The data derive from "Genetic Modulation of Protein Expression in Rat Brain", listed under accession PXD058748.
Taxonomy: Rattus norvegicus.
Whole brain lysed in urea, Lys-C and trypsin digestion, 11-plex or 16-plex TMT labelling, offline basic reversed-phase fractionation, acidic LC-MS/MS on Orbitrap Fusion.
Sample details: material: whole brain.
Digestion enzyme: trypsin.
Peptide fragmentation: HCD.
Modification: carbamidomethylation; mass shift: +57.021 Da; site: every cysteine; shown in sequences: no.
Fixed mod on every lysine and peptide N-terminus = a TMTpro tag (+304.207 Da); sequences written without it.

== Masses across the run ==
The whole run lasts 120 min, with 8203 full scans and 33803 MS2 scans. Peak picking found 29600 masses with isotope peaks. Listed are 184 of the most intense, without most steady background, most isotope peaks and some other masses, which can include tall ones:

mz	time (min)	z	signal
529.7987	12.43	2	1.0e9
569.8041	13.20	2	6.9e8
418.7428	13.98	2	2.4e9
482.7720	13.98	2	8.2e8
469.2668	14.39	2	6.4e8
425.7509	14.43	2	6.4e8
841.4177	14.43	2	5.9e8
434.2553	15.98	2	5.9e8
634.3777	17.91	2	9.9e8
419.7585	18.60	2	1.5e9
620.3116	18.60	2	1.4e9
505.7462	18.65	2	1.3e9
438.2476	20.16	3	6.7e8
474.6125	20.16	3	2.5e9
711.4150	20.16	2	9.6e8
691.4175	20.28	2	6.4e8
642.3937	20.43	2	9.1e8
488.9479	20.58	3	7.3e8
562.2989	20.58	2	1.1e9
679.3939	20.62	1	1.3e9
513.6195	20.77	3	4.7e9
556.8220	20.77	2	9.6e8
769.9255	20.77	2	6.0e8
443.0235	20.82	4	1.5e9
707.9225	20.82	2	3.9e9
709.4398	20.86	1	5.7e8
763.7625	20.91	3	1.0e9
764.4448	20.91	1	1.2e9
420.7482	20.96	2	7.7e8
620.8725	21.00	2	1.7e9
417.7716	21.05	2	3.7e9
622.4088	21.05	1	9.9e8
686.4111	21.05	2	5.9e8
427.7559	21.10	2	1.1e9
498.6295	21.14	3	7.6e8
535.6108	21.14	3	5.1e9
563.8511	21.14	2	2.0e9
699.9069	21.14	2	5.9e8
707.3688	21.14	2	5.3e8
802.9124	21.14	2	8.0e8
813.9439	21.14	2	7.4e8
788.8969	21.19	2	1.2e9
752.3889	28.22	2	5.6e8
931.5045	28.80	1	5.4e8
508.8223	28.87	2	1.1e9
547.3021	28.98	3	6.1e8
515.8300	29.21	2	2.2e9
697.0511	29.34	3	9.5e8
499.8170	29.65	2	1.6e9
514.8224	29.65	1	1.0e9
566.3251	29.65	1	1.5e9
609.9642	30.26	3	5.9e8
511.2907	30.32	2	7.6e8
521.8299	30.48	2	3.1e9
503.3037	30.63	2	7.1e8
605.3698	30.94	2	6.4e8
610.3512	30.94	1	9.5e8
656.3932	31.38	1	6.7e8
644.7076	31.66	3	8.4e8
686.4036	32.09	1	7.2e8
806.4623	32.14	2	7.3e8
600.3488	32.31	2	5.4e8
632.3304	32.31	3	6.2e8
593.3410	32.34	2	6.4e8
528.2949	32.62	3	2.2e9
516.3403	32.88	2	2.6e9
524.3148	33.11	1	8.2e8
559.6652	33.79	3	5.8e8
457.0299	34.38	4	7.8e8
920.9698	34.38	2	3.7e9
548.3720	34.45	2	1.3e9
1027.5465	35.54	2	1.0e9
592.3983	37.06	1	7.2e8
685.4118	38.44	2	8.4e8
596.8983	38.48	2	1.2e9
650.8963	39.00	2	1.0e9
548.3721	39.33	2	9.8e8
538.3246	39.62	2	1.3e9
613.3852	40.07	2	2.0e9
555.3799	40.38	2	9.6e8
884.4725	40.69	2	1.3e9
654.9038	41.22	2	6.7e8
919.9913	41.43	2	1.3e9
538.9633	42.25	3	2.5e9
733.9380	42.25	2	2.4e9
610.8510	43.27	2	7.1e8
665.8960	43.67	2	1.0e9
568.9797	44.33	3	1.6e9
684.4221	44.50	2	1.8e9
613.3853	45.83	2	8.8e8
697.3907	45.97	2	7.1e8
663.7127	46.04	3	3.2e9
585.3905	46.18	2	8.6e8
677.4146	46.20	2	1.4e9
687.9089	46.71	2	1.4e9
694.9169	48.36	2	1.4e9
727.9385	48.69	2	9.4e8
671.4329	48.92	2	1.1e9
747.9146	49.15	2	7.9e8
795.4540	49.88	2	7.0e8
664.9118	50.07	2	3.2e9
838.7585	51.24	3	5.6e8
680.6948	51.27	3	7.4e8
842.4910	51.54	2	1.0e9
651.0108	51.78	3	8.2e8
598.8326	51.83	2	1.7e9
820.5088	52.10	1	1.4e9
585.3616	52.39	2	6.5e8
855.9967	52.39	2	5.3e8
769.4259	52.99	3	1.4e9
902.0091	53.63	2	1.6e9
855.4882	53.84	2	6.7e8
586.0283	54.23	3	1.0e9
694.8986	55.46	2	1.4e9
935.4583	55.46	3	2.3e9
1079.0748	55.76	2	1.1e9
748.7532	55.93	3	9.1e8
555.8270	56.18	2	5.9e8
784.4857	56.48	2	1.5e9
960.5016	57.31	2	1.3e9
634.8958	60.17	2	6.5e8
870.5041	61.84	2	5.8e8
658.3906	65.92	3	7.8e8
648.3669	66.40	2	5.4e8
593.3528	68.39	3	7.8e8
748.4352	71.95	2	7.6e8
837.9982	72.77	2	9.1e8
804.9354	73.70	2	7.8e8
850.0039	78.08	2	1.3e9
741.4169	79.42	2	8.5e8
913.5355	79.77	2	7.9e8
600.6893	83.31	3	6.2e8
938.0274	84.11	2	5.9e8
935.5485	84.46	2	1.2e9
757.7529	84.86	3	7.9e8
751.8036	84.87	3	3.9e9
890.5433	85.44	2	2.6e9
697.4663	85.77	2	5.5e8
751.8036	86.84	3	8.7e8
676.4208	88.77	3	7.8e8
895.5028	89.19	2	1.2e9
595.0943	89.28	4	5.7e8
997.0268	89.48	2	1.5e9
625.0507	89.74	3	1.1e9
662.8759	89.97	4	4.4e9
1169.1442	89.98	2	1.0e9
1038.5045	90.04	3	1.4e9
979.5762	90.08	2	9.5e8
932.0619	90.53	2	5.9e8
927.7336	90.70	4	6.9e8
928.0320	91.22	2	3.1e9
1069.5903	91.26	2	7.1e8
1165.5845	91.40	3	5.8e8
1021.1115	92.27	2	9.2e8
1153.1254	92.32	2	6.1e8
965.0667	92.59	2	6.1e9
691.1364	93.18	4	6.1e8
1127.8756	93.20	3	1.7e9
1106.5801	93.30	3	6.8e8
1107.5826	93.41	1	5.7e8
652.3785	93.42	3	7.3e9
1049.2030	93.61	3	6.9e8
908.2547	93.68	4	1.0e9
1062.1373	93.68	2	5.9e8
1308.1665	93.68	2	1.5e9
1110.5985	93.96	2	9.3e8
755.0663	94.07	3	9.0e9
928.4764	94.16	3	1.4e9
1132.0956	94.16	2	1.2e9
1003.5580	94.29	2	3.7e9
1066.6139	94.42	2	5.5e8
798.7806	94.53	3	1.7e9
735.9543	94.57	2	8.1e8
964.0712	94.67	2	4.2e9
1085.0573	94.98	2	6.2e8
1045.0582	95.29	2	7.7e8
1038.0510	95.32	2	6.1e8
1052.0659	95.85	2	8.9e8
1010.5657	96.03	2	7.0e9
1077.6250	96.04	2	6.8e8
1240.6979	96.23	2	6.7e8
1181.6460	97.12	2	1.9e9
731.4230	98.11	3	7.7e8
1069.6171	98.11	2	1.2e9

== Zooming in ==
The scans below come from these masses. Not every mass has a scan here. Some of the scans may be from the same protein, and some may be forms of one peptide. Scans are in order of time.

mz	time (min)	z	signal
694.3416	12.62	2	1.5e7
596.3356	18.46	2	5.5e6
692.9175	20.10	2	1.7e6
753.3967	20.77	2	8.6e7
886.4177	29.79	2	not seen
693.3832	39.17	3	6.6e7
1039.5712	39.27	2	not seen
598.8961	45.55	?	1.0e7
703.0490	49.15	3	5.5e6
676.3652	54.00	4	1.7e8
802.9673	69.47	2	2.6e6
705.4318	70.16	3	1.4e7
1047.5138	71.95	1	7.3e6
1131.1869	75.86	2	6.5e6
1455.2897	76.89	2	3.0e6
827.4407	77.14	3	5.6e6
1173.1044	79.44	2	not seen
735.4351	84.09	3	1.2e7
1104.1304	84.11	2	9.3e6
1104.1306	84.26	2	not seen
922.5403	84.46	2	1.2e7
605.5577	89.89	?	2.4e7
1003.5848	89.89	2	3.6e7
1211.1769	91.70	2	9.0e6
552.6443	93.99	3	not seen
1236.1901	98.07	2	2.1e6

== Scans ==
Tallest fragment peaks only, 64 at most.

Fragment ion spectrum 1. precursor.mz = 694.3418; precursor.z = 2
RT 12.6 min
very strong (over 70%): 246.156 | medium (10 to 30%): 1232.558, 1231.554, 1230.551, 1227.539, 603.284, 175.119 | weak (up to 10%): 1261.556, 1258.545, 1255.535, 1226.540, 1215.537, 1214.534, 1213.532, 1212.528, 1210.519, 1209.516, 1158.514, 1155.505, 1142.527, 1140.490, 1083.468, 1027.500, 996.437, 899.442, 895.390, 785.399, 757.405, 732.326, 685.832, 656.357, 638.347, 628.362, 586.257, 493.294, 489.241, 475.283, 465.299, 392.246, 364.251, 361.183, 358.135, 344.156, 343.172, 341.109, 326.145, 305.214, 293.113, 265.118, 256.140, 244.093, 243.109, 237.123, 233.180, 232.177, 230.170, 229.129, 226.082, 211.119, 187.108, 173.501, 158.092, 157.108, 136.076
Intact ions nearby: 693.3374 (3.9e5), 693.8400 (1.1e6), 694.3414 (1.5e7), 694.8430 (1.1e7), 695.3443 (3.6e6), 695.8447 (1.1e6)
Ions assigned: y1+ +R at 175.119, y2+ +A at 246.156, y3+ +D at 361.183, y4+ +Q at 489.241, y5+ +N at 603.284, y6+ +E at 732.326, y7+ +Y at 895.390, y8+ +T at 996.437, b1+ +S at 392.246, b2+ +T at 493.294, b3+ +Y at 656.357, b4+ +E at 785.399, b5+ +N at 899.442, b6+ +Q at 1027.500, b7+ +D at 1142.527, y1-H2O+ at 157.108, y1-NH3+ at 158.092, y2-NH3+ at 229.129, y3-H2O+ at 343.172, y3-NH3+ at 344.156, y5-NH3+ at 586.257, b2-H2O+ at 475.283, b3-H2O+ at 638.347, a1+ at 364.251, a2+ at 465.299, a3+ at 628.362, a4+ at 757.405, parent-NH3++ at 685.832, int EN-H2O at 226.082, int TY-CO at 237.123, int NQ at 243.109, int EN at 244.093, int TY at 265.118, int YE at 293.113, int NQD at 358.135, immonium Y at 136.076, cleaved tag at 305.214
Assignment: STYENQDAR
Chance of being right: 0.99
From: Small ribosomal subunit protein mS39 (Ptcd3, A0A8I6ANU2)

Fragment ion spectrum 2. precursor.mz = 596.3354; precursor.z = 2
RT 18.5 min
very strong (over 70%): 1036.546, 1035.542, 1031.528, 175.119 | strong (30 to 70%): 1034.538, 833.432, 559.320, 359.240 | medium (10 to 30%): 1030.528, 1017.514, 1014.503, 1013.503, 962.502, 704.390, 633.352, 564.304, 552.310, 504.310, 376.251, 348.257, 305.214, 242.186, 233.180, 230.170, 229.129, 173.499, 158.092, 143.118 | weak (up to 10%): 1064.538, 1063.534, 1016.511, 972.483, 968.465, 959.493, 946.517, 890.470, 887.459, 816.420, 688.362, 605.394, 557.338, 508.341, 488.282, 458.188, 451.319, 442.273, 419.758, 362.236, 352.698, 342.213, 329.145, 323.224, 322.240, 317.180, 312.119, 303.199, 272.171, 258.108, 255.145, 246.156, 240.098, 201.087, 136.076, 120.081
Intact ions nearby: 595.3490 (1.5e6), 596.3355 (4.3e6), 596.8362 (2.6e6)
Ions assigned: y1+ +R at 175.119, y2+ +A at 246.156, y3+ +L at 359.240, y4+ +E at 488.282, y5+ +A at 559.320, y6+ +E at 688.362, y7+ +Q at 816.420, b1+ +A at 376.251, b2+ +Q at 504.310, b3+ +E at 633.352, b4+ +A at 704.390, b5+ +E at 833.432, b6+ +L at 946.517, y1-NH3+ at 158.092, y2-NH3+ at 229.129, y3-NH3+ at 342.213, a1+ at 348.257, int QEA at 329.145, int QEAE at 458.188, cleaved tag at 305.214
Assignment: AQEAELAR
Chance of being right: 0.99
From: C-type lectin domain family 2 member D2 (Clec2d2, A4KWA5) (or a close relative)

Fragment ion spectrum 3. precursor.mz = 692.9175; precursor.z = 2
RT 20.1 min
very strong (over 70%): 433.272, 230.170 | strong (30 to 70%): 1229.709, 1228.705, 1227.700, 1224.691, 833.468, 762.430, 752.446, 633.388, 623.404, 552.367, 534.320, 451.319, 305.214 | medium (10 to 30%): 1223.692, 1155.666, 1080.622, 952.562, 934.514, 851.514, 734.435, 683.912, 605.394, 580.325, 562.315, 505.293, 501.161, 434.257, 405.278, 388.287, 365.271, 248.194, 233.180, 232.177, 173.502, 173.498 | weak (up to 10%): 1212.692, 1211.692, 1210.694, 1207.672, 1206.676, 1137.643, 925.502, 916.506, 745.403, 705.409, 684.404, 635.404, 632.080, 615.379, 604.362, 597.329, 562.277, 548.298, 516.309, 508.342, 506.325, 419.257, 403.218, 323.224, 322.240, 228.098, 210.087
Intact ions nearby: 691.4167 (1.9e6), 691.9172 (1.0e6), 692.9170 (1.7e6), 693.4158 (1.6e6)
Ions assigned: y1+ +K at 451.319, y2+ +T at 552.367, y3+ +A at 623.404, y4+ +E at 752.446, y5+ +V at 851.514, y6+ +T at 952.562, b1+ +Q at 433.272, b2+ +T at 534.320, b3+ +V at 633.388, b4+ +E at 762.430, b5+ +A at 833.468, b6+ +T at 934.514, y4-H2O+ at 734.435, b2-H2O+ at 516.309, b3-H2O+ at 615.379, b4-NH3+ at 745.403, b6-H2O+ at 916.506, a1+ at 405.278, a2+ at 506.325, a3+ at 605.394, parent-H2O++ at 683.912, parent-NH3++ at 684.404, cleaved tag at 305.214
Assignment: QTVEATK
Chance of being right: 0.99
From: Spectrin repeat containing nuclear envelope protein 1 (Syne1, A0ABK0LEP2)

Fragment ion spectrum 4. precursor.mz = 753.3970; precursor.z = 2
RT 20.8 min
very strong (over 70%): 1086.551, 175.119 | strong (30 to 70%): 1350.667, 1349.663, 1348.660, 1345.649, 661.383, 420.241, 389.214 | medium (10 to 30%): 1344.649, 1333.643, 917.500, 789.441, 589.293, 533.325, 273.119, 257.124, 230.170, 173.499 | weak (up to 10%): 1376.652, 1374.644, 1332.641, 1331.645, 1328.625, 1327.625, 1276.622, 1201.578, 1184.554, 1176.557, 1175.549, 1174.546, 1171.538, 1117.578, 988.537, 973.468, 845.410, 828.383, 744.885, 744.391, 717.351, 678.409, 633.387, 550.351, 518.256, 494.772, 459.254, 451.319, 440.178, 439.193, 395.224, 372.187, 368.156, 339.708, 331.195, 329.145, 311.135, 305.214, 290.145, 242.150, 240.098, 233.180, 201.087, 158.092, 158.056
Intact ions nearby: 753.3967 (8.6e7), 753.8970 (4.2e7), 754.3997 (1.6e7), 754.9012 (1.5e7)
Ions assigned: y1+ +R at 175.119, y2+ +D at 290.145, y3+ +V at 389.214, y4+ +E at 518.256, y5+ +A at 589.293, y6+ +Q at 717.351, y7+ +Q at 845.410, y8+ +Q at 973.468, y9+ +L at 1086.551, b1+ +D at 420.241, b2+ +L at 533.325, b3+ +Q at 661.383, b4+ +Q at 789.441, b5+ +Q at 917.500, b6+ +A at 988.537, b7+ +E at 1117.578, y1-NH3+ at 158.092, y2-NH3+ at 273.119, y3-NH3+ at 372.187, y7-NH3+ at 828.383, a3+ at 633.387, parent-H2O++ at 744.391, parent-NH3++ at 744.885, int AE at 201.087, int LQ at 242.150, int QQ at 257.124, int QAE-H2O at 311.135, int QAE at 329.145, cleaved tag at 305.214
Assignment: DLQQQAEVDR
Chance of being right: 0.99
From: Receptor-type tyrosine-protein phosphatase N2 (Ptprn2, Q63475)

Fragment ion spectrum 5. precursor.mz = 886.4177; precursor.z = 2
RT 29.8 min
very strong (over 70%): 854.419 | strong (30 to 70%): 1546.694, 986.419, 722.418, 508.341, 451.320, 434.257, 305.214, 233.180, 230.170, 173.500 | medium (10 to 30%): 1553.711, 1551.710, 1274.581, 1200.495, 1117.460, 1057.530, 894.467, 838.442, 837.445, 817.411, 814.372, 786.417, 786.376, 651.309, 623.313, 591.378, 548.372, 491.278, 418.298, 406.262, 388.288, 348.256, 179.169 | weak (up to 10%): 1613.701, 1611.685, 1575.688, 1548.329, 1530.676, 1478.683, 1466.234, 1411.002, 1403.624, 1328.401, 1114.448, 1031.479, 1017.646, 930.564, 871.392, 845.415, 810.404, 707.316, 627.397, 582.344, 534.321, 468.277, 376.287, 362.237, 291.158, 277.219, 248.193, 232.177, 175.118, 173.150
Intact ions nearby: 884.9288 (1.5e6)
Ions assigned: y1+ +K at 451.320, y2+ +G at 508.341, y4+ +MM(ox) at 786.417, b1+ +E at 434.257, b2+ +G at 491.278, b3+ +C at 651.309, b4+ +Y at 814.372, b5+ +G at 871.392, b6+ +D at 986.419, b7+ +M at 1117.460, y3-CH4SO+ at 591.378, y4-CH4SO+ at 722.418, y5-CH4SO+ at 837.445, y6-CH4SO+ at 894.467, y7-CH4SO+ at 1057.530, y9-CH4SO+ at 1274.581, b8-CH4SO+ at 1200.495, a1+ at 406.262, a3+ at 623.313, a4+ at 786.376, parent-CH4SO++ at 854.419, cleaved tag at 305.214
Assignment: EGCYGDMM(ox)GK
Chance of being right: 0.95
From: Versican core protein (Fragments) (Vcan, Q9ERB4)

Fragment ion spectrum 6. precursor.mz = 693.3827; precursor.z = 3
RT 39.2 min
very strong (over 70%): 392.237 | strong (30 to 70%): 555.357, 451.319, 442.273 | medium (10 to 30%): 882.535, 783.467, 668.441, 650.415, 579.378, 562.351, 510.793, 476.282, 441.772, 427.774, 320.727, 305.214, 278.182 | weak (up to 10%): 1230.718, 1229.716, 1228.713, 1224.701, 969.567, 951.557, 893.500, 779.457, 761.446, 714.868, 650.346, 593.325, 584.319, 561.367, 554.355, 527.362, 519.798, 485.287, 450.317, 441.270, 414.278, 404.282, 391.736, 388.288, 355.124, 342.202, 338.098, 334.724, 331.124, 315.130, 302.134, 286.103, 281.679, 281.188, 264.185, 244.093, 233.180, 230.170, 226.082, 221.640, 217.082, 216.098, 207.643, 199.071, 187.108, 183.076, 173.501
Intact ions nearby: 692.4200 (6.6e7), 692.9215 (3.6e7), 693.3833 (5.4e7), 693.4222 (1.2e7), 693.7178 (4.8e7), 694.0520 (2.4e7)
Ions assigned: y1+ +K at 451.319, y2+ +Q at 579.378, y3+ +A at 650.415, y4+ +E at 779.457, y5+ +N at 893.500, b1+ +H at 442.273, b1++ at 221.640, b2+ +L at 555.357, b2++ at 278.182, b3+ +I at 668.441, b3++ at 334.724, b4+ +D at 783.467, b4++ at 392.237, b5+ +V at 882.535, b5++ at 441.772, b6+ +S at 969.567, b6++ at 485.287, b8++ +SE at 593.325, b9++ +N at 650.346, b10++ +E at 714.868, y2-H2O+ at 561.367, y2-NH3+ at 562.351, y2-NH3++ at 281.679, y4-H2O+ at 761.446, b6-H2O+ at 951.557, b6-H2O++ at 476.282, b7-H2O++ at 519.798, b8-H2O++ at 584.319, a1+ at 414.278, a2+ at 527.362, int VS at 187.108, int SE-H2O at 199.071, int EN-CO at 216.098, int SE at 217.082, int EN-H2O at 226.082, int EN at 244.093, int DVS at 302.134, int NEA at 315.130, int SEN at 331.124, int LID at 342.202, int LIDV at 441.270, cleaved tag at 305.214
Assignment: HLIDVSSENEAQK
Chance of being right: 0.99
From: Spectrin repeat containing nuclear envelope protein 1 (Syne1, A0ABK0LEP2)

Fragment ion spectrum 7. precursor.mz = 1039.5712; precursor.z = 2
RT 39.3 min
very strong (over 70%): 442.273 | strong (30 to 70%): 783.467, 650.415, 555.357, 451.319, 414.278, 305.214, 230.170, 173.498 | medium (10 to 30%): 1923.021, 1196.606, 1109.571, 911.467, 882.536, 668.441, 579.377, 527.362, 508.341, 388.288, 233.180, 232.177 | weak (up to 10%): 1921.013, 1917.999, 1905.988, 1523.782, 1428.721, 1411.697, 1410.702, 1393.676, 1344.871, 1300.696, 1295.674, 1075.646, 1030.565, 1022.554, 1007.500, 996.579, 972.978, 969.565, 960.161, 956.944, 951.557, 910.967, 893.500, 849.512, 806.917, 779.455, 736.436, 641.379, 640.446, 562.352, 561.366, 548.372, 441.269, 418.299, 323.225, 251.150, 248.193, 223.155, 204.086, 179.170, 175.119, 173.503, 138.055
Same neutral mass as scan 6, at another charge and at about the same time. Recurring here: that scan's b4+, b5+, b6+, y1+, y2+, y3+, y4+ and y5+.
Ions assigned: y1+ +K at 451.319, y2+ +Q at 579.377, y3+ +A at 650.415, y4+ +E at 779.455, y5+ +N at 893.500, y7+ +SE at 1109.571, y8+ +S at 1196.606, y9+ +V at 1295.674, y10+ +D at 1410.702, y11+ +I at 1523.782, b1+ +H at 442.273, b2+ +L at 555.357, b3+ +I at 668.441, b4+ +D at 783.467, b5+ +V at 882.536, b6+ +S at 969.565, b10+ at 1428.721, y2-H2O+ at 561.366, y2-NH3+ at 562.352, y10-NH3+ at 1393.676, b6-H2O+ at 951.557, b10-NH3+ at 1411.697, a1+ at 414.278, a2+ at 527.362, a3+ at 640.446, parent-H2O++ at 1030.565, int LIDV at 441.269, cleaved tag at 305.214
Assignment: HLIDVSSENEAQK
Chance of being right: 0.99
From: Spectrin repeat containing nuclear envelope protein 1 (Syne1, A0ABK0LEP2)

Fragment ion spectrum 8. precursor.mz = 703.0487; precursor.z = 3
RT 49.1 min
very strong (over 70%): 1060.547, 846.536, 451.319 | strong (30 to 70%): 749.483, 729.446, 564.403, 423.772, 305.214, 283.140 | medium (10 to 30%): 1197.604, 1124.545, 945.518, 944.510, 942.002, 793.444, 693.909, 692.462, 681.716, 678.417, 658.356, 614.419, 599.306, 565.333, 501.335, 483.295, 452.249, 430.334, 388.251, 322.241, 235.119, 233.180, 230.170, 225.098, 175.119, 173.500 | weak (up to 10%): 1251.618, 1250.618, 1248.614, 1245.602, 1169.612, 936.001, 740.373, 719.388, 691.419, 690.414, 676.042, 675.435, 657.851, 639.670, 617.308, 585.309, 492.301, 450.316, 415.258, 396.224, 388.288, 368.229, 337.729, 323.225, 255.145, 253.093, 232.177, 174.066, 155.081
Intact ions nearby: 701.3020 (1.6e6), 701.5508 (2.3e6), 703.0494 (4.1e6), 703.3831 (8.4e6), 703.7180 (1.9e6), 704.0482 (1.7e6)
Ions assigned: y1+ +K at 451.319, y2+ +L at 564.403, y3+ +Q at 692.462, y4+ +G at 749.483, y5+ +P at 846.536, y5++ at 423.772, y6++ +H at 492.301, y9++ +SED at 657.851, b1+ +M(ox) at 452.249, b2+ +L at 565.333, b3+ +L at 678.417, b4+ +D at 793.444, b7+ +SED at 1124.545, y3-NH3+ at 675.435, y5-NH3++ at 415.258, b2-CH4SO+ at 501.335, b3-CH4SO+ at 614.419, b4-CH4SO+ at 729.446, b6-CH4SO+ at 945.518, b7-CH4SO+ at 1060.547, b8-CH4SO+ at 1197.604, parent-CH4SO+++ at 681.716, int PG at 155.081, int DH-CO at 225.098, int HP at 235.119, int DH at 253.093, int PGQ at 283.140, int PGQL at 396.224, cleaved tag at 305.214, y9++ isotope at 658.356
Assignment: M(ox)LLDSEDHPGQLK
Chance of being right: 0.99
From: Pyrroline-5-carboxylate reductase 2 (Pycr2, Q6AY23)

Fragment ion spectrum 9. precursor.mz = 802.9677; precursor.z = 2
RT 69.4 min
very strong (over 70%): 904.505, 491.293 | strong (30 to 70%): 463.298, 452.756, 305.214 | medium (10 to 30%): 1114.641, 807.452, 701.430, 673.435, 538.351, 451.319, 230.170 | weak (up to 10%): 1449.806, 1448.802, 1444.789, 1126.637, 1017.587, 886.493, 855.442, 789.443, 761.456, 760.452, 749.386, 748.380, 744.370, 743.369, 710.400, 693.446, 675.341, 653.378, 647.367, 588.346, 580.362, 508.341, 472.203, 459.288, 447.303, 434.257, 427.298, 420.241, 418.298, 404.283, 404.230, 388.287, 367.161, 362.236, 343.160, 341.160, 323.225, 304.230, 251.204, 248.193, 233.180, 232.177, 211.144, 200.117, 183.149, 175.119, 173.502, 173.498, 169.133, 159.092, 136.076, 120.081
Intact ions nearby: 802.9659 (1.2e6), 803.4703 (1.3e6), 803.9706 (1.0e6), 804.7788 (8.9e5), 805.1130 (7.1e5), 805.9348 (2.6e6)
Ions assigned: y1+ +K at 451.319, y2+ +S at 538.351, y3+ +D at 653.378, y4+ +G at 710.400, y5+ +P at 807.452, y5++ at 404.230, y6+ +P at 904.505, y6++ at 452.756, y7+ +L at 1017.587, y8+ +P at 1114.641, b1+ +W at 491.293, b2+ +P at 588.346, b3+ +L at 701.430, y5-H2O+ at 789.443, y6-H2O+ at 886.493, a1+ at 463.298, a3+ at 673.435, int PL-CO at 183.149, int PL at 211.144, int PPGD at 367.161, immonium W at 159.092, cleaved tag at 305.214
Assignment: WPLPPGDSK
Chance of being right: 0.99
From: Receptor-type tyrosine-protein phosphatase N2 (Ptprn2, Q63475)

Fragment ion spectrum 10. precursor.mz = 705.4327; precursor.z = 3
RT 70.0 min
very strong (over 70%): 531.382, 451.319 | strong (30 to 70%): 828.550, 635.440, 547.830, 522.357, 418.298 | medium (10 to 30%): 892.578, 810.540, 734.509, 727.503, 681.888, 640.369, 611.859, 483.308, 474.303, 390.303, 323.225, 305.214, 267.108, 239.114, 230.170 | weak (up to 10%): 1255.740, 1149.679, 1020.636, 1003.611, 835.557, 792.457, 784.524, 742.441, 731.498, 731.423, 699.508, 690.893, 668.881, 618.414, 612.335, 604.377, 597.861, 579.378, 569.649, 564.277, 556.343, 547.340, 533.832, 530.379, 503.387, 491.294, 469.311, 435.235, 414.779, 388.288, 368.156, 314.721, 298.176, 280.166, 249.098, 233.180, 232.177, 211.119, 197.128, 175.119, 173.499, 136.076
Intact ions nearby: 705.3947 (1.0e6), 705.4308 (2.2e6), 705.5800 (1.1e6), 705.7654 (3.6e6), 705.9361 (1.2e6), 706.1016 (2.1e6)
Ions assigned: y1+ +K at 451.319, y2+ +A at 522.357, y3+ +L at 635.440, y4+ +V at 734.509, y5+ +T at 835.557, y6+ +G at 892.578, y7+ +Q at 1020.636, y8+ +E at 1149.679, y12++ at 792.457, b1+ +L at 418.298, b2+ +I at 531.382, b4+ +PV at 727.503, b5+ +T at 828.550, b6++ +H at 483.308, b7++ +E at 547.830, b8++ +Q at 611.859, b9++ +G at 640.369, b10++ +T at 690.893, y3-NH3+ at 618.414, y7-NH3+ at 1003.611, b5-H2O+ at 810.540, b6-H2O++ at 474.303, b10-H2O++ at 681.888, b11-H2O++ at 731.423, a1+ at 390.303, a2+ at 503.387, a4+ at 699.508, int PV at 197.128, int TH-CO at 211.119, int TH at 239.114, int HE-H2O at 249.098, int HE at 267.108, int PVT-H2O at 280.166, int PVT at 298.176, int THE at 368.156, int PVTH at 435.235, int PVTHE at 564.277, cleaved tag at 305.214
Assignment: LIPVTHEQGTVLAK
Chance of being right: 0.99
From: Rho family GTPase 2 (Rnd2, Q5HZE6)

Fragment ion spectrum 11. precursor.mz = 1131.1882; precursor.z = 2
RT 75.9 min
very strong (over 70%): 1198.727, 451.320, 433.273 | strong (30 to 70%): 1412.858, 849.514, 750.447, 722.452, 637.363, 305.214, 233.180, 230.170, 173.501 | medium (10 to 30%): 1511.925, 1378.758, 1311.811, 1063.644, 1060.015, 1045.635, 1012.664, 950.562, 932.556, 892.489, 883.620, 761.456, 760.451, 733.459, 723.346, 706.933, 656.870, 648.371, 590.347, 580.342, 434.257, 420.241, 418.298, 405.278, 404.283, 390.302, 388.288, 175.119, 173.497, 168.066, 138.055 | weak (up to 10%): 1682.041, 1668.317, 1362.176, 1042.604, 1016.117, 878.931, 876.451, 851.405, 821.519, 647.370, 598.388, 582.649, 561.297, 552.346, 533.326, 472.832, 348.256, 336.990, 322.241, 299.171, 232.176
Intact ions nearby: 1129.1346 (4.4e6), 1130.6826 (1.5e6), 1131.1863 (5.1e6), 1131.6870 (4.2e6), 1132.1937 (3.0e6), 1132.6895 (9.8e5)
Ions assigned: y1+ +K at 451.320, y2+ +K at 883.620, y3+ +E at 1012.664, y5+ +GE at 1198.727, y6+ +I at 1311.811, y7+ +T at 1412.858, y7++ at 706.933, y8+ +V at 1511.925, y10+ +GI at 1682.041, b1+ +Q at 433.273, b2+ +F at 580.342, b3+ +G at 637.363, b4+ +I at 750.447, b5+ +V at 849.514, b6+ +T at 950.562, b7+ +I at 1063.644, b10+ +GEE at 1378.758, b6-H2O+ at 932.556, b7-H2O+ at 1045.635, a1+ at 405.278, a2+ at 552.346, a4+ at 722.452, a5+ at 821.519, cleaved tag at 305.214
Assignment: QFGIVTIGEEKK
Chance of being right: 0.99
From: Neuronal membrane glycoprotein M6-a (Gpm6a, Q812E9)

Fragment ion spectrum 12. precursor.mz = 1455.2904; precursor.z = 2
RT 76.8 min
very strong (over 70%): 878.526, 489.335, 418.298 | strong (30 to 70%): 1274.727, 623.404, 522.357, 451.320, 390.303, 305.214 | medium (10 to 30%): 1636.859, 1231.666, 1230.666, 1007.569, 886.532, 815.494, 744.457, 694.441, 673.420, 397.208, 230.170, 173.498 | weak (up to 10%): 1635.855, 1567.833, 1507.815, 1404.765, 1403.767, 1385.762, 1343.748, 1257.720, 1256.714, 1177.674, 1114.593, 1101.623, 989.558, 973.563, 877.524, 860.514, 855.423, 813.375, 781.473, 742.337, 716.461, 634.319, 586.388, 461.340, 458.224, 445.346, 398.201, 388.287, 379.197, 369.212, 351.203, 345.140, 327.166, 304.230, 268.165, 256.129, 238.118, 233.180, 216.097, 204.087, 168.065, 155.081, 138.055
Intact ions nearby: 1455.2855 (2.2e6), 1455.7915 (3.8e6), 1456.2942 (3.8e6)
Ions assigned: y1+ +K at 451.320, y2+ +A at 522.357, y3+ +T at 623.404, y4+ +A at 694.441, y5+ +S at 781.473, y6+ +P at 878.526, y7+ +E at 1007.569, y9+ +GL at 1177.674, y10+ +P at 1274.727, y11+ +E at 1403.767, b1+ +I at 418.298, b2+ +A at 489.335, b3+ +P at 586.388, b4+ +S at 673.420, b5+ +A at 744.457, b6+ +A at 815.494, b7+ +A at 886.532, b8+ +S at 973.563, b9+ +Q at 1101.623, b10+ +E at 1230.666, b11+ +L at 1343.748, b13+ +YE at 1635.855, y6-H2O+ at 860.514, y7-H2O+ at 989.558, y10-H2O+ at 1256.714, y11-H2O+ at 1385.762, a1+ at 390.303, a2+ at 461.340, a5+ at 716.461, int PG at 155.081, int SQ at 216.097, int APS-H2O at 238.118, int APS at 256.129, int PGL at 268.165, int APSA at 327.166, int SQE at 345.140, int EPGL at 397.208, int PSAAA at 398.201, int SQEL at 458.224, cleaved tag at 305.214, b10+ isotope at 1231.666, y10-H2O+ isotope at 1257.720, y11+ isotope at 1404.765, b13+ isotope at 1636.859
Assignment: IAPSAAASQELYEPGLEPSATAK
Chance of being right: 0.99
From: Spectrin repeat containing nuclear envelope protein 1 (Syne1, A0ABK0LEP2)

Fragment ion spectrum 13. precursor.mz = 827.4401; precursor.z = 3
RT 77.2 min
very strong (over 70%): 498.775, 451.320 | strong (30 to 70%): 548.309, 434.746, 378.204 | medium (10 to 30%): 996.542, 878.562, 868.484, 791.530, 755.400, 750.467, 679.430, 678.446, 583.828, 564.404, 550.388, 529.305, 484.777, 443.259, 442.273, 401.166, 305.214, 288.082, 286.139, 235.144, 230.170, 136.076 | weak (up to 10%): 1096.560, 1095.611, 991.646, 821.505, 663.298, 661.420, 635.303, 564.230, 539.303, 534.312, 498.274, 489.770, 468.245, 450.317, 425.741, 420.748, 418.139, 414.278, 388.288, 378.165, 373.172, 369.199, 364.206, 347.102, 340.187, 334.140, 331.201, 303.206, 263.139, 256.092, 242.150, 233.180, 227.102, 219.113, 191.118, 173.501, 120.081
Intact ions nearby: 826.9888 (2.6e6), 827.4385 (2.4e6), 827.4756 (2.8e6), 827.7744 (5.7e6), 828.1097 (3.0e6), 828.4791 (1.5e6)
Ions assigned: y1+ +K at 451.320, y2+ +I at 564.404, y3+ +D at 679.430, y4+ +A at 750.467, y5+ +A at 821.505, y7+ +DC at 1096.560, b1+ +H at 442.273, b2+ +S at 529.305, b4+ +PE at 755.400, b4++ at 378.204, b5+ +L at 868.484, b5++ at 434.746, b6+ +Q at 996.542, b6++ at 498.775, b7+ +V at 1095.611, b7++ at 548.309, b8++ +A at 583.828, y3-H2O+ at 661.420, b4-H2O++ at 369.199, b5-H2O++ at 425.741, b6-H2O++ at 489.770, b7-H2O++ at 539.303, a1+ at 414.278, int AF-CO at 191.118, int AF at 219.113, int PE at 227.102, int LQ at 242.150, int FAD at 334.140, int PEL at 340.187, int ADC at 347.102, int ADCA at 418.139, int PELQ at 468.245, immonium F at 120.081, cleaved tag at 305.214
Assignment: HSPELQVAFADCAADIK
Chance of being right: 0.99
From: Small ribosomal subunit protein mS39 (Ptcd3, A0A8I6ANU2)

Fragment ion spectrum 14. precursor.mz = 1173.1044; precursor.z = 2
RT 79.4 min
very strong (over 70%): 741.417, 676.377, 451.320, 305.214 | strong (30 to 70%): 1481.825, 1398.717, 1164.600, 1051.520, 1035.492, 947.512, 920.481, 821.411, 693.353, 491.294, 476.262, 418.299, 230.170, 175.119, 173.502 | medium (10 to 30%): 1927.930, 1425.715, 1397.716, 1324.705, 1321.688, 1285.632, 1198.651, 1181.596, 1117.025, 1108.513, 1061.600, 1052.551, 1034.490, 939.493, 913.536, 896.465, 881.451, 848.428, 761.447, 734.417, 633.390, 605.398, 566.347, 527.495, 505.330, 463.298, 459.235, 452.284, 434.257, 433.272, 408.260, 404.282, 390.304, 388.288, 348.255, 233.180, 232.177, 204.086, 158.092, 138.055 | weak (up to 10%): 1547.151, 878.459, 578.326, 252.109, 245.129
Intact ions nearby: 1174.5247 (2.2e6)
Ions assigned: y1+ +K at 451.320, y2+ +D at 566.347, y5+ +NSE at 896.465, y7+ +GV at 1052.551, y8+ +E at 1181.596, y10+ +ML at 1425.715, b1+ +W at 491.294, b2+ +S at 578.326, b3+ +D at 693.353, b4+ +Q at 821.411, b5+ +V at 920.481, b6+ +M at 1051.520, b7+ +L at 1164.600, y5-H2O+ at 878.459, b6-NH3+ at 1034.490, a1+ at 463.298, cleaved tag at 305.214, b6-NH3+ isotope at 1035.492
Assignment: WSDQVMLEGVNSEDK
Chance of being right: 0.99
From: CRK SH3-binding GNRP (Rapgef1, F1M8L9)

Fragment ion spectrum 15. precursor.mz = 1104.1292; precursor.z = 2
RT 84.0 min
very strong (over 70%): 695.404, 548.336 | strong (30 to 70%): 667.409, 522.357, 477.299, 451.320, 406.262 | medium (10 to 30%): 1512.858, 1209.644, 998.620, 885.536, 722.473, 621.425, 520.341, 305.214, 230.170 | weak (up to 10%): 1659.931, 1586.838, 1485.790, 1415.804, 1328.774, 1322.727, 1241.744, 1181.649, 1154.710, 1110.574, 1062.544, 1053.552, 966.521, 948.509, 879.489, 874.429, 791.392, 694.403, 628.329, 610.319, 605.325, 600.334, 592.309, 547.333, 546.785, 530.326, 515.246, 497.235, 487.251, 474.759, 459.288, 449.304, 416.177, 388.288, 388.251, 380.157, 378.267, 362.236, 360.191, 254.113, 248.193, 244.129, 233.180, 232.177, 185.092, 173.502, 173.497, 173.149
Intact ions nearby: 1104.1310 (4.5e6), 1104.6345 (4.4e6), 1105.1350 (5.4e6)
Ions assigned: y1+ +K at 451.320, y2+ +A at 522.357, y3+ +V at 621.425, y4+ +T at 722.473, y5+ +Y at 885.536, y6+ +L at 998.620, y8+ +GV at 1154.710, y9+ +S at 1241.744, y10+ +S at 1328.774, y11+ +S at 1415.804, y12+ +P at 1512.858, y13+ +F at 1659.931, b1+ +T at 406.262, b2+ +A at 477.299, b3+ +A at 548.336, b4+ +F at 695.404, b6+ +PS at 879.489, b7+ +S at 966.521, b8+ +S at 1053.552, b9+ +G at 1110.574, b10+ +V at 1209.644, b11+ +L at 1322.727, b12+ +Y at 1485.790, b13+ +T at 1586.838, b2-H2O+ at 459.288, b3-H2O+ at 530.326, b7-H2O+ at 948.509, a1+ at 378.267, a2+ at 449.304, a3+ at 520.341, a4+ at 667.409, a10+ at 1181.649, int PS at 185.092, int SGV at 244.129, int PSSSG at 416.177, int PSSSGV at 515.246, cleaved tag at 305.214
Assignment: TAAFPSSSGVLYTVAK
Chance of being right: 0.99
From: Spectrin repeat containing nuclear envelope protein 1 (Syne1, A0ABK0LEP2)

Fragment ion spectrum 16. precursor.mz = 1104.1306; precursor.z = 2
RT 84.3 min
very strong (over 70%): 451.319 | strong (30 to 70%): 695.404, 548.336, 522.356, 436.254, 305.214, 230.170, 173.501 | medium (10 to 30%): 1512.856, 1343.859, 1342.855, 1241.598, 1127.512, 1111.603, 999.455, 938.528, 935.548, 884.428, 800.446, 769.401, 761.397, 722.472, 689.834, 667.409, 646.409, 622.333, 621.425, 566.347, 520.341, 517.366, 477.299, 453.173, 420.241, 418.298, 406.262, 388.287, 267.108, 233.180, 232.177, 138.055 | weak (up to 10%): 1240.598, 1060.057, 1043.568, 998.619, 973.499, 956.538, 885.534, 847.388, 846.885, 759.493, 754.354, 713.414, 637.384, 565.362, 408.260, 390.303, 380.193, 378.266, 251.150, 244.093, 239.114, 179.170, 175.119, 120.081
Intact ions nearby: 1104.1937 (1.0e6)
The same precursor as scan 15 and at about the same time. Shared peaks include that scan's b4+, y1+, y2+, y3+, y4+, y5+, y6+ and y12+.
Ions assigned: y1+ +K at 451.319, y2+ +A at 522.356, y3+ +V at 621.425, y4+ +T at 722.472, y5+ +Y at 885.534, y6+ +L at 998.619, y12+ at 1512.856, b1+ +T at 406.262, b2+ +A at 477.299, b3+ +A at 548.336, b4+ +F at 695.404, a1+ at 378.266, a3+ at 520.341, a4+ at 667.409, immonium F at 120.081, cleaved tag at 305.214
Assignment: TAAFPSSSGVLYTVAK
Chance of being right: 0.99
From: Spectrin repeat containing nuclear envelope protein 1 (Syne1, A0ABK0LEP2)

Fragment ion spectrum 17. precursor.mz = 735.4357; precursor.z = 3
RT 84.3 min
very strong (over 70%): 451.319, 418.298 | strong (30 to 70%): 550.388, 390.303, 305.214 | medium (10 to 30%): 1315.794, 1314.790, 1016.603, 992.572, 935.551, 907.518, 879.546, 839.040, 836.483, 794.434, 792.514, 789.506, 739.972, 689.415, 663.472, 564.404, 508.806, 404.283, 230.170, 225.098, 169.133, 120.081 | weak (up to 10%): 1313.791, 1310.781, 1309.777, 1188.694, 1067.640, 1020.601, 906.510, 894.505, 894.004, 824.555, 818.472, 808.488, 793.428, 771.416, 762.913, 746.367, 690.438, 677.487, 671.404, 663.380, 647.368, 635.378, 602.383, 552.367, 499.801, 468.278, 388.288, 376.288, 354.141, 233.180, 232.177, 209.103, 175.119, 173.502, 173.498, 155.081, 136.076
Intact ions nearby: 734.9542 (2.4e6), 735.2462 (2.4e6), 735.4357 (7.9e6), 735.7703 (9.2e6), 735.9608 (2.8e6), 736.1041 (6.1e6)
Ions assigned: y1+ +K at 451.319, y2+ +V at 550.388, y3+ +L at 663.472, y4+ +E at 792.514, y5+ +S at 879.546, y6+ +H at 1016.603, y6++ at 508.806, y9++ +GPV at 635.378, y14++ at 894.004, b1+ +L at 418.298, b3+ +PS at 602.383, b4+ +S at 689.415, b5+ +F at 836.483, b6+ +V at 935.551, b7+ +G at 992.572, b9+ +PV at 1188.694, b10++ +H at 663.380, b12++ +SE at 771.416, y6-H2O++ at 499.801, b4-H2O+ at 671.404, b5-H2O+ at 818.472, a1+ at 390.303, a5+ at 808.488, int GP at 155.081, int HS at 225.098, int HSE at 354.141, immonium F at 120.081, cleaved tag at 305.214, y14++ isotope at 894.505
Assignment: LPSSFVGPVHSELVK
Chance of being right: 0.99
From: A-kinase anchor protein 1, mitochondrial (Akap1, O88884)

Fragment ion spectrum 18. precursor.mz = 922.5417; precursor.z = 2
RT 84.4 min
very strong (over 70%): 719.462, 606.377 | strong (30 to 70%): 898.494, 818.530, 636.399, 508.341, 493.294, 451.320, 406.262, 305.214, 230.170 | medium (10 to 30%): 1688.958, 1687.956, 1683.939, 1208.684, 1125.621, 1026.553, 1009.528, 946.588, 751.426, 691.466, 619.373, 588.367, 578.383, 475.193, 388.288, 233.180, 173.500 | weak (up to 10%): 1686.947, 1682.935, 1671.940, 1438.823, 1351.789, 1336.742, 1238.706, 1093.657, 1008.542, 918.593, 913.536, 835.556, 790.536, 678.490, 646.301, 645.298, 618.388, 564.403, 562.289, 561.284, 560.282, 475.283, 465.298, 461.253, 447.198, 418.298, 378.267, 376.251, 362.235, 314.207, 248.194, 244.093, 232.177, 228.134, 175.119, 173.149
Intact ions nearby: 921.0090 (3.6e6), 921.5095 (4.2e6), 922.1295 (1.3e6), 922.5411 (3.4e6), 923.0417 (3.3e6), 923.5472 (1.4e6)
Ions assigned: y1+ +K at 451.320, y2+ +G at 508.341, y3+ +Q at 636.399, y4+ +D at 751.426, y5+ +F at 898.494, y6+ +Q at 1026.553, y7+ +V at 1125.621, y8+ +L at 1238.706, y9+ +L at 1351.789, y10+ +S at 1438.823, b1+ +T at 406.262, b2+ +S at 493.294, b3+ +L at 606.377, b4+ +L at 719.462, b5+ +V at 818.530, b6+ +Q at 946.588, b7+ +F at 1093.657, b8+ +D at 1208.684, b9+ +Q at 1336.742, y3-H2O+ at 618.388, y3-NH3+ at 619.373, y6-H2O+ at 1008.542, y6-NH3+ at 1009.528, b2-H2O+ at 475.283, b3-H2O+ at 588.367, a1+ at 378.267, a2+ at 465.298, a3+ at 578.383, a4+ at 691.466, a5+ at 790.536, a6+ at 918.593, parent-H2O++ at 913.536, int VQ at 228.134, int DQ at 244.093, int SLL at 314.207, cleaved tag at 305.214
Assignment: TSLLVQFDQGK
Chance of being right: 0.99
From: small monomeric GTPase (Rab37, A0A8I6ALE4)

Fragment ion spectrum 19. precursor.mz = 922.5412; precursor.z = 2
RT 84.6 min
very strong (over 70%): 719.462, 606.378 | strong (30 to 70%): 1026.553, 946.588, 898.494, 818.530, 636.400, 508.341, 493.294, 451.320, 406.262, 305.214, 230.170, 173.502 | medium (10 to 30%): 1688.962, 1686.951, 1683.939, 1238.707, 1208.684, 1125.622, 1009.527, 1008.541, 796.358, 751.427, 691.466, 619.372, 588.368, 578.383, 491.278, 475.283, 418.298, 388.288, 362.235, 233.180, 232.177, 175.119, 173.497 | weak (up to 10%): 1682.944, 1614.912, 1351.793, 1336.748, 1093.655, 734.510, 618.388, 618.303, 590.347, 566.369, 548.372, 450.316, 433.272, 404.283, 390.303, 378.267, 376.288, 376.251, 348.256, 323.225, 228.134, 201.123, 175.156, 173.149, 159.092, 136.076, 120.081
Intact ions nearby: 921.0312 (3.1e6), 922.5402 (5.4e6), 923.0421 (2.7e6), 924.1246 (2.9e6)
The same precursor as scan 18 and at about the same time. The peaks in common include that scan's y2+, y3+, y4+, y5+, y6+, y7+, y8+ and y9+.
Ions assigned: y1+ +K at 451.320, y2+ +G at 508.341, y3+ +Q at 636.400, y4+ +D at 751.427, y5+ +F at 898.494, y6+ +Q at 1026.553, y7+ +V at 1125.622, y8+ +L at 1238.707, y9+ +L at 1351.793, b1+ +T at 406.262, b2+ +S at 493.294, b3+ +L at 606.378, b4+ +L at 719.462, b5+ +V at 818.530, b6+ +Q at 946.588, b7+ +F at 1093.655, b8+ +D at 1208.684, b9+ +Q at 1336.748, y3-H2O+ at 618.388, y3-NH3+ at 619.372, y6-H2O+ at 1008.541, y6-NH3+ at 1009.527, b2-H2O+ at 475.283, b3-H2O+ at 588.368, a1+ at 378.267, a3+ at 578.383, a4+ at 691.466, int SL at 201.123, int VQ at 228.134, immonium F at 120.081, cleaved tag at 305.214
Assignment: TSLLVQFDQGK
Chance of being right: 0.99
From: small monomeric GTPase (Rab37, A0A8I6ALE4)

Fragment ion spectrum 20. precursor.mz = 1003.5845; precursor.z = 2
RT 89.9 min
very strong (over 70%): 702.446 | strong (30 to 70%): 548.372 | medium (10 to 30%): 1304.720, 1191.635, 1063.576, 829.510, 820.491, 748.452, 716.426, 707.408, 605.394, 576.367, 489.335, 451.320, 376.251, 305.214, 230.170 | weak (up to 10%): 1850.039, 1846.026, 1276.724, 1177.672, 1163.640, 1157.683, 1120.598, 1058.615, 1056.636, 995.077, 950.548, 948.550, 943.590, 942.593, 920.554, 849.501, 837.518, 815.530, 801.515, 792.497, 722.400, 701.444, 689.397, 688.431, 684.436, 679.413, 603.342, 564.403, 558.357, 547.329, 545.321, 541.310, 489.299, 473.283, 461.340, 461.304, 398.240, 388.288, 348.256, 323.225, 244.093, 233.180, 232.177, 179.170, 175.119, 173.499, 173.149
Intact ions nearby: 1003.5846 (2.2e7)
Ions assigned: y1+ +K at 451.320, y2+ +P at 548.372, y3+ +G at 605.394, y4+ +P at 702.446, y5+ +L at 815.530, y7+ +GA at 943.590, y8+ +D at 1058.615, b1+ +A at 376.251, b2+ +L at 489.335, b3+ +S at 576.367, b4+ +M at 707.408, b5+ +L at 820.491, b6+ +Q at 948.550, b7+ +D at 1063.576, b8+ +G at 1120.598, b9+ +A at 1191.635, b10+ +L at 1304.720, y4-H2O+ at 684.436, b3-H2O+ at 558.357, b4-H2O+ at 689.397, a1+ at 348.256, a2+ at 461.340, a4+ at 679.413, a5+ at 792.497, a6+ at 920.554, a9+ at 1163.640, a10+ at 1276.724, parent-NH3++ at 995.077, int QD at 244.093, cleaved tag at 305.214
Assignment: ALSMLQDGALPGPK
Chance of being right: 0.99
From: Spectrin repeat containing nuclear envelope protein 1 (Syne1, A0ABK0LEP2)

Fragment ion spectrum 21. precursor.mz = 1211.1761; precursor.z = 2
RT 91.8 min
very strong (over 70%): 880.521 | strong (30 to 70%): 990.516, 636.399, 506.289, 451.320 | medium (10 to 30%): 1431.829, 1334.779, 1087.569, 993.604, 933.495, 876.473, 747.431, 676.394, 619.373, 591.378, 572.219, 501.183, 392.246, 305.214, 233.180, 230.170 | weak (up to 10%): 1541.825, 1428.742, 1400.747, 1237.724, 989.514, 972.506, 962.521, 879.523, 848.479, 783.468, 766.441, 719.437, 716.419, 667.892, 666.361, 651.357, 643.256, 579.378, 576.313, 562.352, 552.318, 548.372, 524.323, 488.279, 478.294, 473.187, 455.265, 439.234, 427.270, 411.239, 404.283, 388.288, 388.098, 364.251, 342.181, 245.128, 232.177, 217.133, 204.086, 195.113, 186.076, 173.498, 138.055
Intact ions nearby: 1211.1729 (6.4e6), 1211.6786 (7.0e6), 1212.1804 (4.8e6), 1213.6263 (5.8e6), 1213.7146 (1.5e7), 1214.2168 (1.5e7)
Ions assigned: y1+ +K at 451.320, y2+ +Q at 579.378, y3+ +G at 636.399, y4+ +F at 783.468, y5+ +P at 880.521, y6+ +L at 993.604, y8+ +PF at 1237.724, y9+ +P at 1334.779, y9++ at 667.892, y10+ +P at 1431.829, y10++ at 716.419, b1+ +S at 392.246, b2+ +N at 506.289, b3+ +I at 619.373, b4+ +G at 676.394, b5+ +A at 747.431, b6+ +E at 876.473, b7+ +G at 933.495, b8+ +G at 990.516, b9+ +P at 1087.569, b12+ +PPF at 1428.742, b13+ +L at 1541.825, y2-NH3+ at 562.352, y4-NH3+ at 766.441, b2-H2O+ at 488.279, b8-H2O+ at 972.506, a1+ at 364.251, a2+ at 478.294, a3+ at 591.378, a5+ at 719.437, a6+ at 848.479, a8+ at 962.521, a12+ at 1400.747, int PP at 195.113, int PF-CO at 217.133, int PF at 245.128, int PPF at 342.181, int PPPF at 439.234, int PPFL at 455.265, int PPPFL at 552.318, cleaved tag at 305.214
Assignment: SNIGAEGGPPPFLPFGQK
Chance of being right: 0.99
From: Tudor domain-containing protein 3 (Tdrd3, Q66HC1)

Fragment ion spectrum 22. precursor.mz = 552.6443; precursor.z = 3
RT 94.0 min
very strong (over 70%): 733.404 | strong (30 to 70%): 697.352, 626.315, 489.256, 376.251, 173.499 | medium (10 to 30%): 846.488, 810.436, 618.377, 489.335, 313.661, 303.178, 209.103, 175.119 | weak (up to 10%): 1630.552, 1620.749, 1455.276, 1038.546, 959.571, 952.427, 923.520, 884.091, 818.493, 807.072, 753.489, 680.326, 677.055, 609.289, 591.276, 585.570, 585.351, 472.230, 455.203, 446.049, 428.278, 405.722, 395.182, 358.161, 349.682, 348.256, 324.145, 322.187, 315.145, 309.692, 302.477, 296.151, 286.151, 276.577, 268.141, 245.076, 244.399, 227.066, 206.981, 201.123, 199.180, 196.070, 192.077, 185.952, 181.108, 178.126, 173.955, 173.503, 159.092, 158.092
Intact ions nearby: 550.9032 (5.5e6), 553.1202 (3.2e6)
Ions assigned: y1+ +R at 175.119, y2+ +Q at 303.178, y3+ +W at 489.256, y4+ +H at 626.315, y4++ at 313.661, y5+ +A at 697.352, y6+ +L at 810.436, y6++ at 405.722, y7+ +L at 923.520, y8+ +D at 1038.546, b1+ +A at 376.251, b2+ +L at 489.335, b3+ +E at 618.377, b4+ +D at 733.404, b5+ +L at 846.488, b6+ +L at 959.571, y1-NH3+ at 158.092, y2-NH3+ at 286.151, y3-NH3+ at 472.230, y4-NH3+ at 609.289, y5-NH3+ at 680.326, a1+ at 348.256, a5+ at 818.493, int AH-CO at 181.108, int AH at 209.103, int ED-H2O at 227.066, int ED at 245.076, int HW-CO at 296.151, int WQ at 315.145, int LAH at 322.187, int HW at 324.145, int LED at 358.161, int AHW at 395.182, immonium W at 159.092
Assignment: ALEDLLAHWQR
Chance of being right: 0.99
From: Spectrin repeat containing nuclear envelope protein 1 (Syne1, A0ABK0LEP2)

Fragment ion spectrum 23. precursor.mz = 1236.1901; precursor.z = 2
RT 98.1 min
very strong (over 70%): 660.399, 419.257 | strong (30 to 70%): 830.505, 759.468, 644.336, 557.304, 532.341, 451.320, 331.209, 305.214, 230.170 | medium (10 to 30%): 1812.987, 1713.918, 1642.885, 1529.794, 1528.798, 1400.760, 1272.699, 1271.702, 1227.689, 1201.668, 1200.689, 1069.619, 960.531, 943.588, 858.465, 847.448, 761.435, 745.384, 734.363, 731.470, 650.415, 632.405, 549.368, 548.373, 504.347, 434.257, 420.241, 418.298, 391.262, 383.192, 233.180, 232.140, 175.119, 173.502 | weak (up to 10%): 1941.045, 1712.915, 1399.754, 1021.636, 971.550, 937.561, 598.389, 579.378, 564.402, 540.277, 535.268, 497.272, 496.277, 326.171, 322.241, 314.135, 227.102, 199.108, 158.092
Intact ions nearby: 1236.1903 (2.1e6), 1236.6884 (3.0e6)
Ions assigned: y1+ +R at 175.119, y2+ +G at 232.140, y3+ +V at 331.209, y5+ +PE at 557.304, y6+ +S at 644.336, y7+ +T at 745.384, y8+ +L at 858.465, y9+ +I at 971.550, y12+ +AQT at 1271.702, y13+ +Q at 1399.754, y14+ +E at 1528.798, y16+ +AL at 1712.915, b1+ +N at 419.257, b2+ +L at 532.341, b3+ +Q at 660.399, b4+ +V at 759.468, b5+ +A at 830.505, b6+ +L at 943.588, b8+ +EQ at 1200.689, y1-NH3+ at 158.092, y5-NH3+ at 540.277, a1+ at 391.262, a2+ at 504.347, a3+ at 632.405, a4+ at 731.470, parent-NH3++ at 1227.689, int PE-CO at 199.108, int PE at 227.102, int SPE at 314.135, int PEV at 326.171, int PEVG at 383.192, cleaved tag at 305.214, y12+ isotope at 1272.699, y13+ isotope at 1400.760, y14+ isotope at 1529.794
Assignment: NLQVALEQAQTILTSPEVGR
Chance of being right: 0.99
From: Spectrin repeat containing nuclear envelope protein 1 (Syne1, A0ABK0LEP2)

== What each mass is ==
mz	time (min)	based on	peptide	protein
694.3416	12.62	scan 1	STYENQDAR	Ptcd3
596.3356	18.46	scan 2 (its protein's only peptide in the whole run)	AQEAELAR	Clec2d2 (or a close relative) (rests on one peptide)
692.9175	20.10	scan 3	QTVEATK	Syne1
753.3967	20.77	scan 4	DLQQQAEVDR	Ptprn2
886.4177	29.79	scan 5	EGCYGDMM(ox)GK	Vcan
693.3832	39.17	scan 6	HLIDVSSENEAQK	Syne1
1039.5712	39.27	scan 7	HLIDVSSENEAQK	Syne1
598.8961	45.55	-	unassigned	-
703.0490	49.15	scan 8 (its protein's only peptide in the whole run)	M(ox)LLDSEDHPGQLK	Pycr2 (rests on one peptide)
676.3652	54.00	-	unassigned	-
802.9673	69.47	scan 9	WPLPPGDSK	Ptprn2
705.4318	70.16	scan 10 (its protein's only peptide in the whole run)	LIPVTHEQGTVLAK	Rnd2 (rests on one peptide)
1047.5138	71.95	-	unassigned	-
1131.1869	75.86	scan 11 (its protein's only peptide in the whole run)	QFGIVTIGEEKK	Gpm6a (rests on one peptide)
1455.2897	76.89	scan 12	IAPSAAASQELYEPGLEPSATAK	Syne1
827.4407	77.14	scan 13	HSPELQVAFADCAADIK	Ptcd3
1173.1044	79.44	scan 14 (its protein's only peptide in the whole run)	WSDQVMLEGVNSEDK	Rapgef1 (rests on one peptide)
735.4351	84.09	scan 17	LPSSFVGPVHSELVK	Akap1
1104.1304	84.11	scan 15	TAAFPSSSGVLYTVAK	Syne1
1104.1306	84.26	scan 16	TAAFPSSSGVLYTVAK	Syne1
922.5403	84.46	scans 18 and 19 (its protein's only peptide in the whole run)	TSLLVQFDQGK	Rab37 (rests on one peptide)
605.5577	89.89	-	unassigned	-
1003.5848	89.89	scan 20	ALSMLQDGALPGPK	Syne1
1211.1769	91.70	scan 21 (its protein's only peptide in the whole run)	SNIGAEGGPPPFLPFGQK	Tdrd3 (rests on one peptide)
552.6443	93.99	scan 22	ALEDLLAHWQR	Syne1
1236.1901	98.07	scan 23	NLQVALEQAQTILTSPEVGR	Syne1

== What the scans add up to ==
- Scans 1 and 13: 2 peptides of Small ribosomal subunit protein mS39 (Ptcd3, A0A8I6ANU2). These scans cover residues 563-588 of its 747 residues.
- Scans 3, 6, 7, 12, 15, 16, 20, 22 and 23: 7 peptides of Spectrin repeat containing nuclear envelope protein 1 (Syne1, A0ABK0LEP2). These scans cover residues 1180-1192, 1637-1647, 1877-1883, 5263-5276, 5631-5650, 5917-5939 and 8024-8039 of its 8820 residues.
- Scans 4 and 9: 2 peptides of Receptor-type tyrosine-protein phosphatase N2 (Ptprn2, Q63475). These scans cover residues 281-289 and 306-315 of its 1004 residues.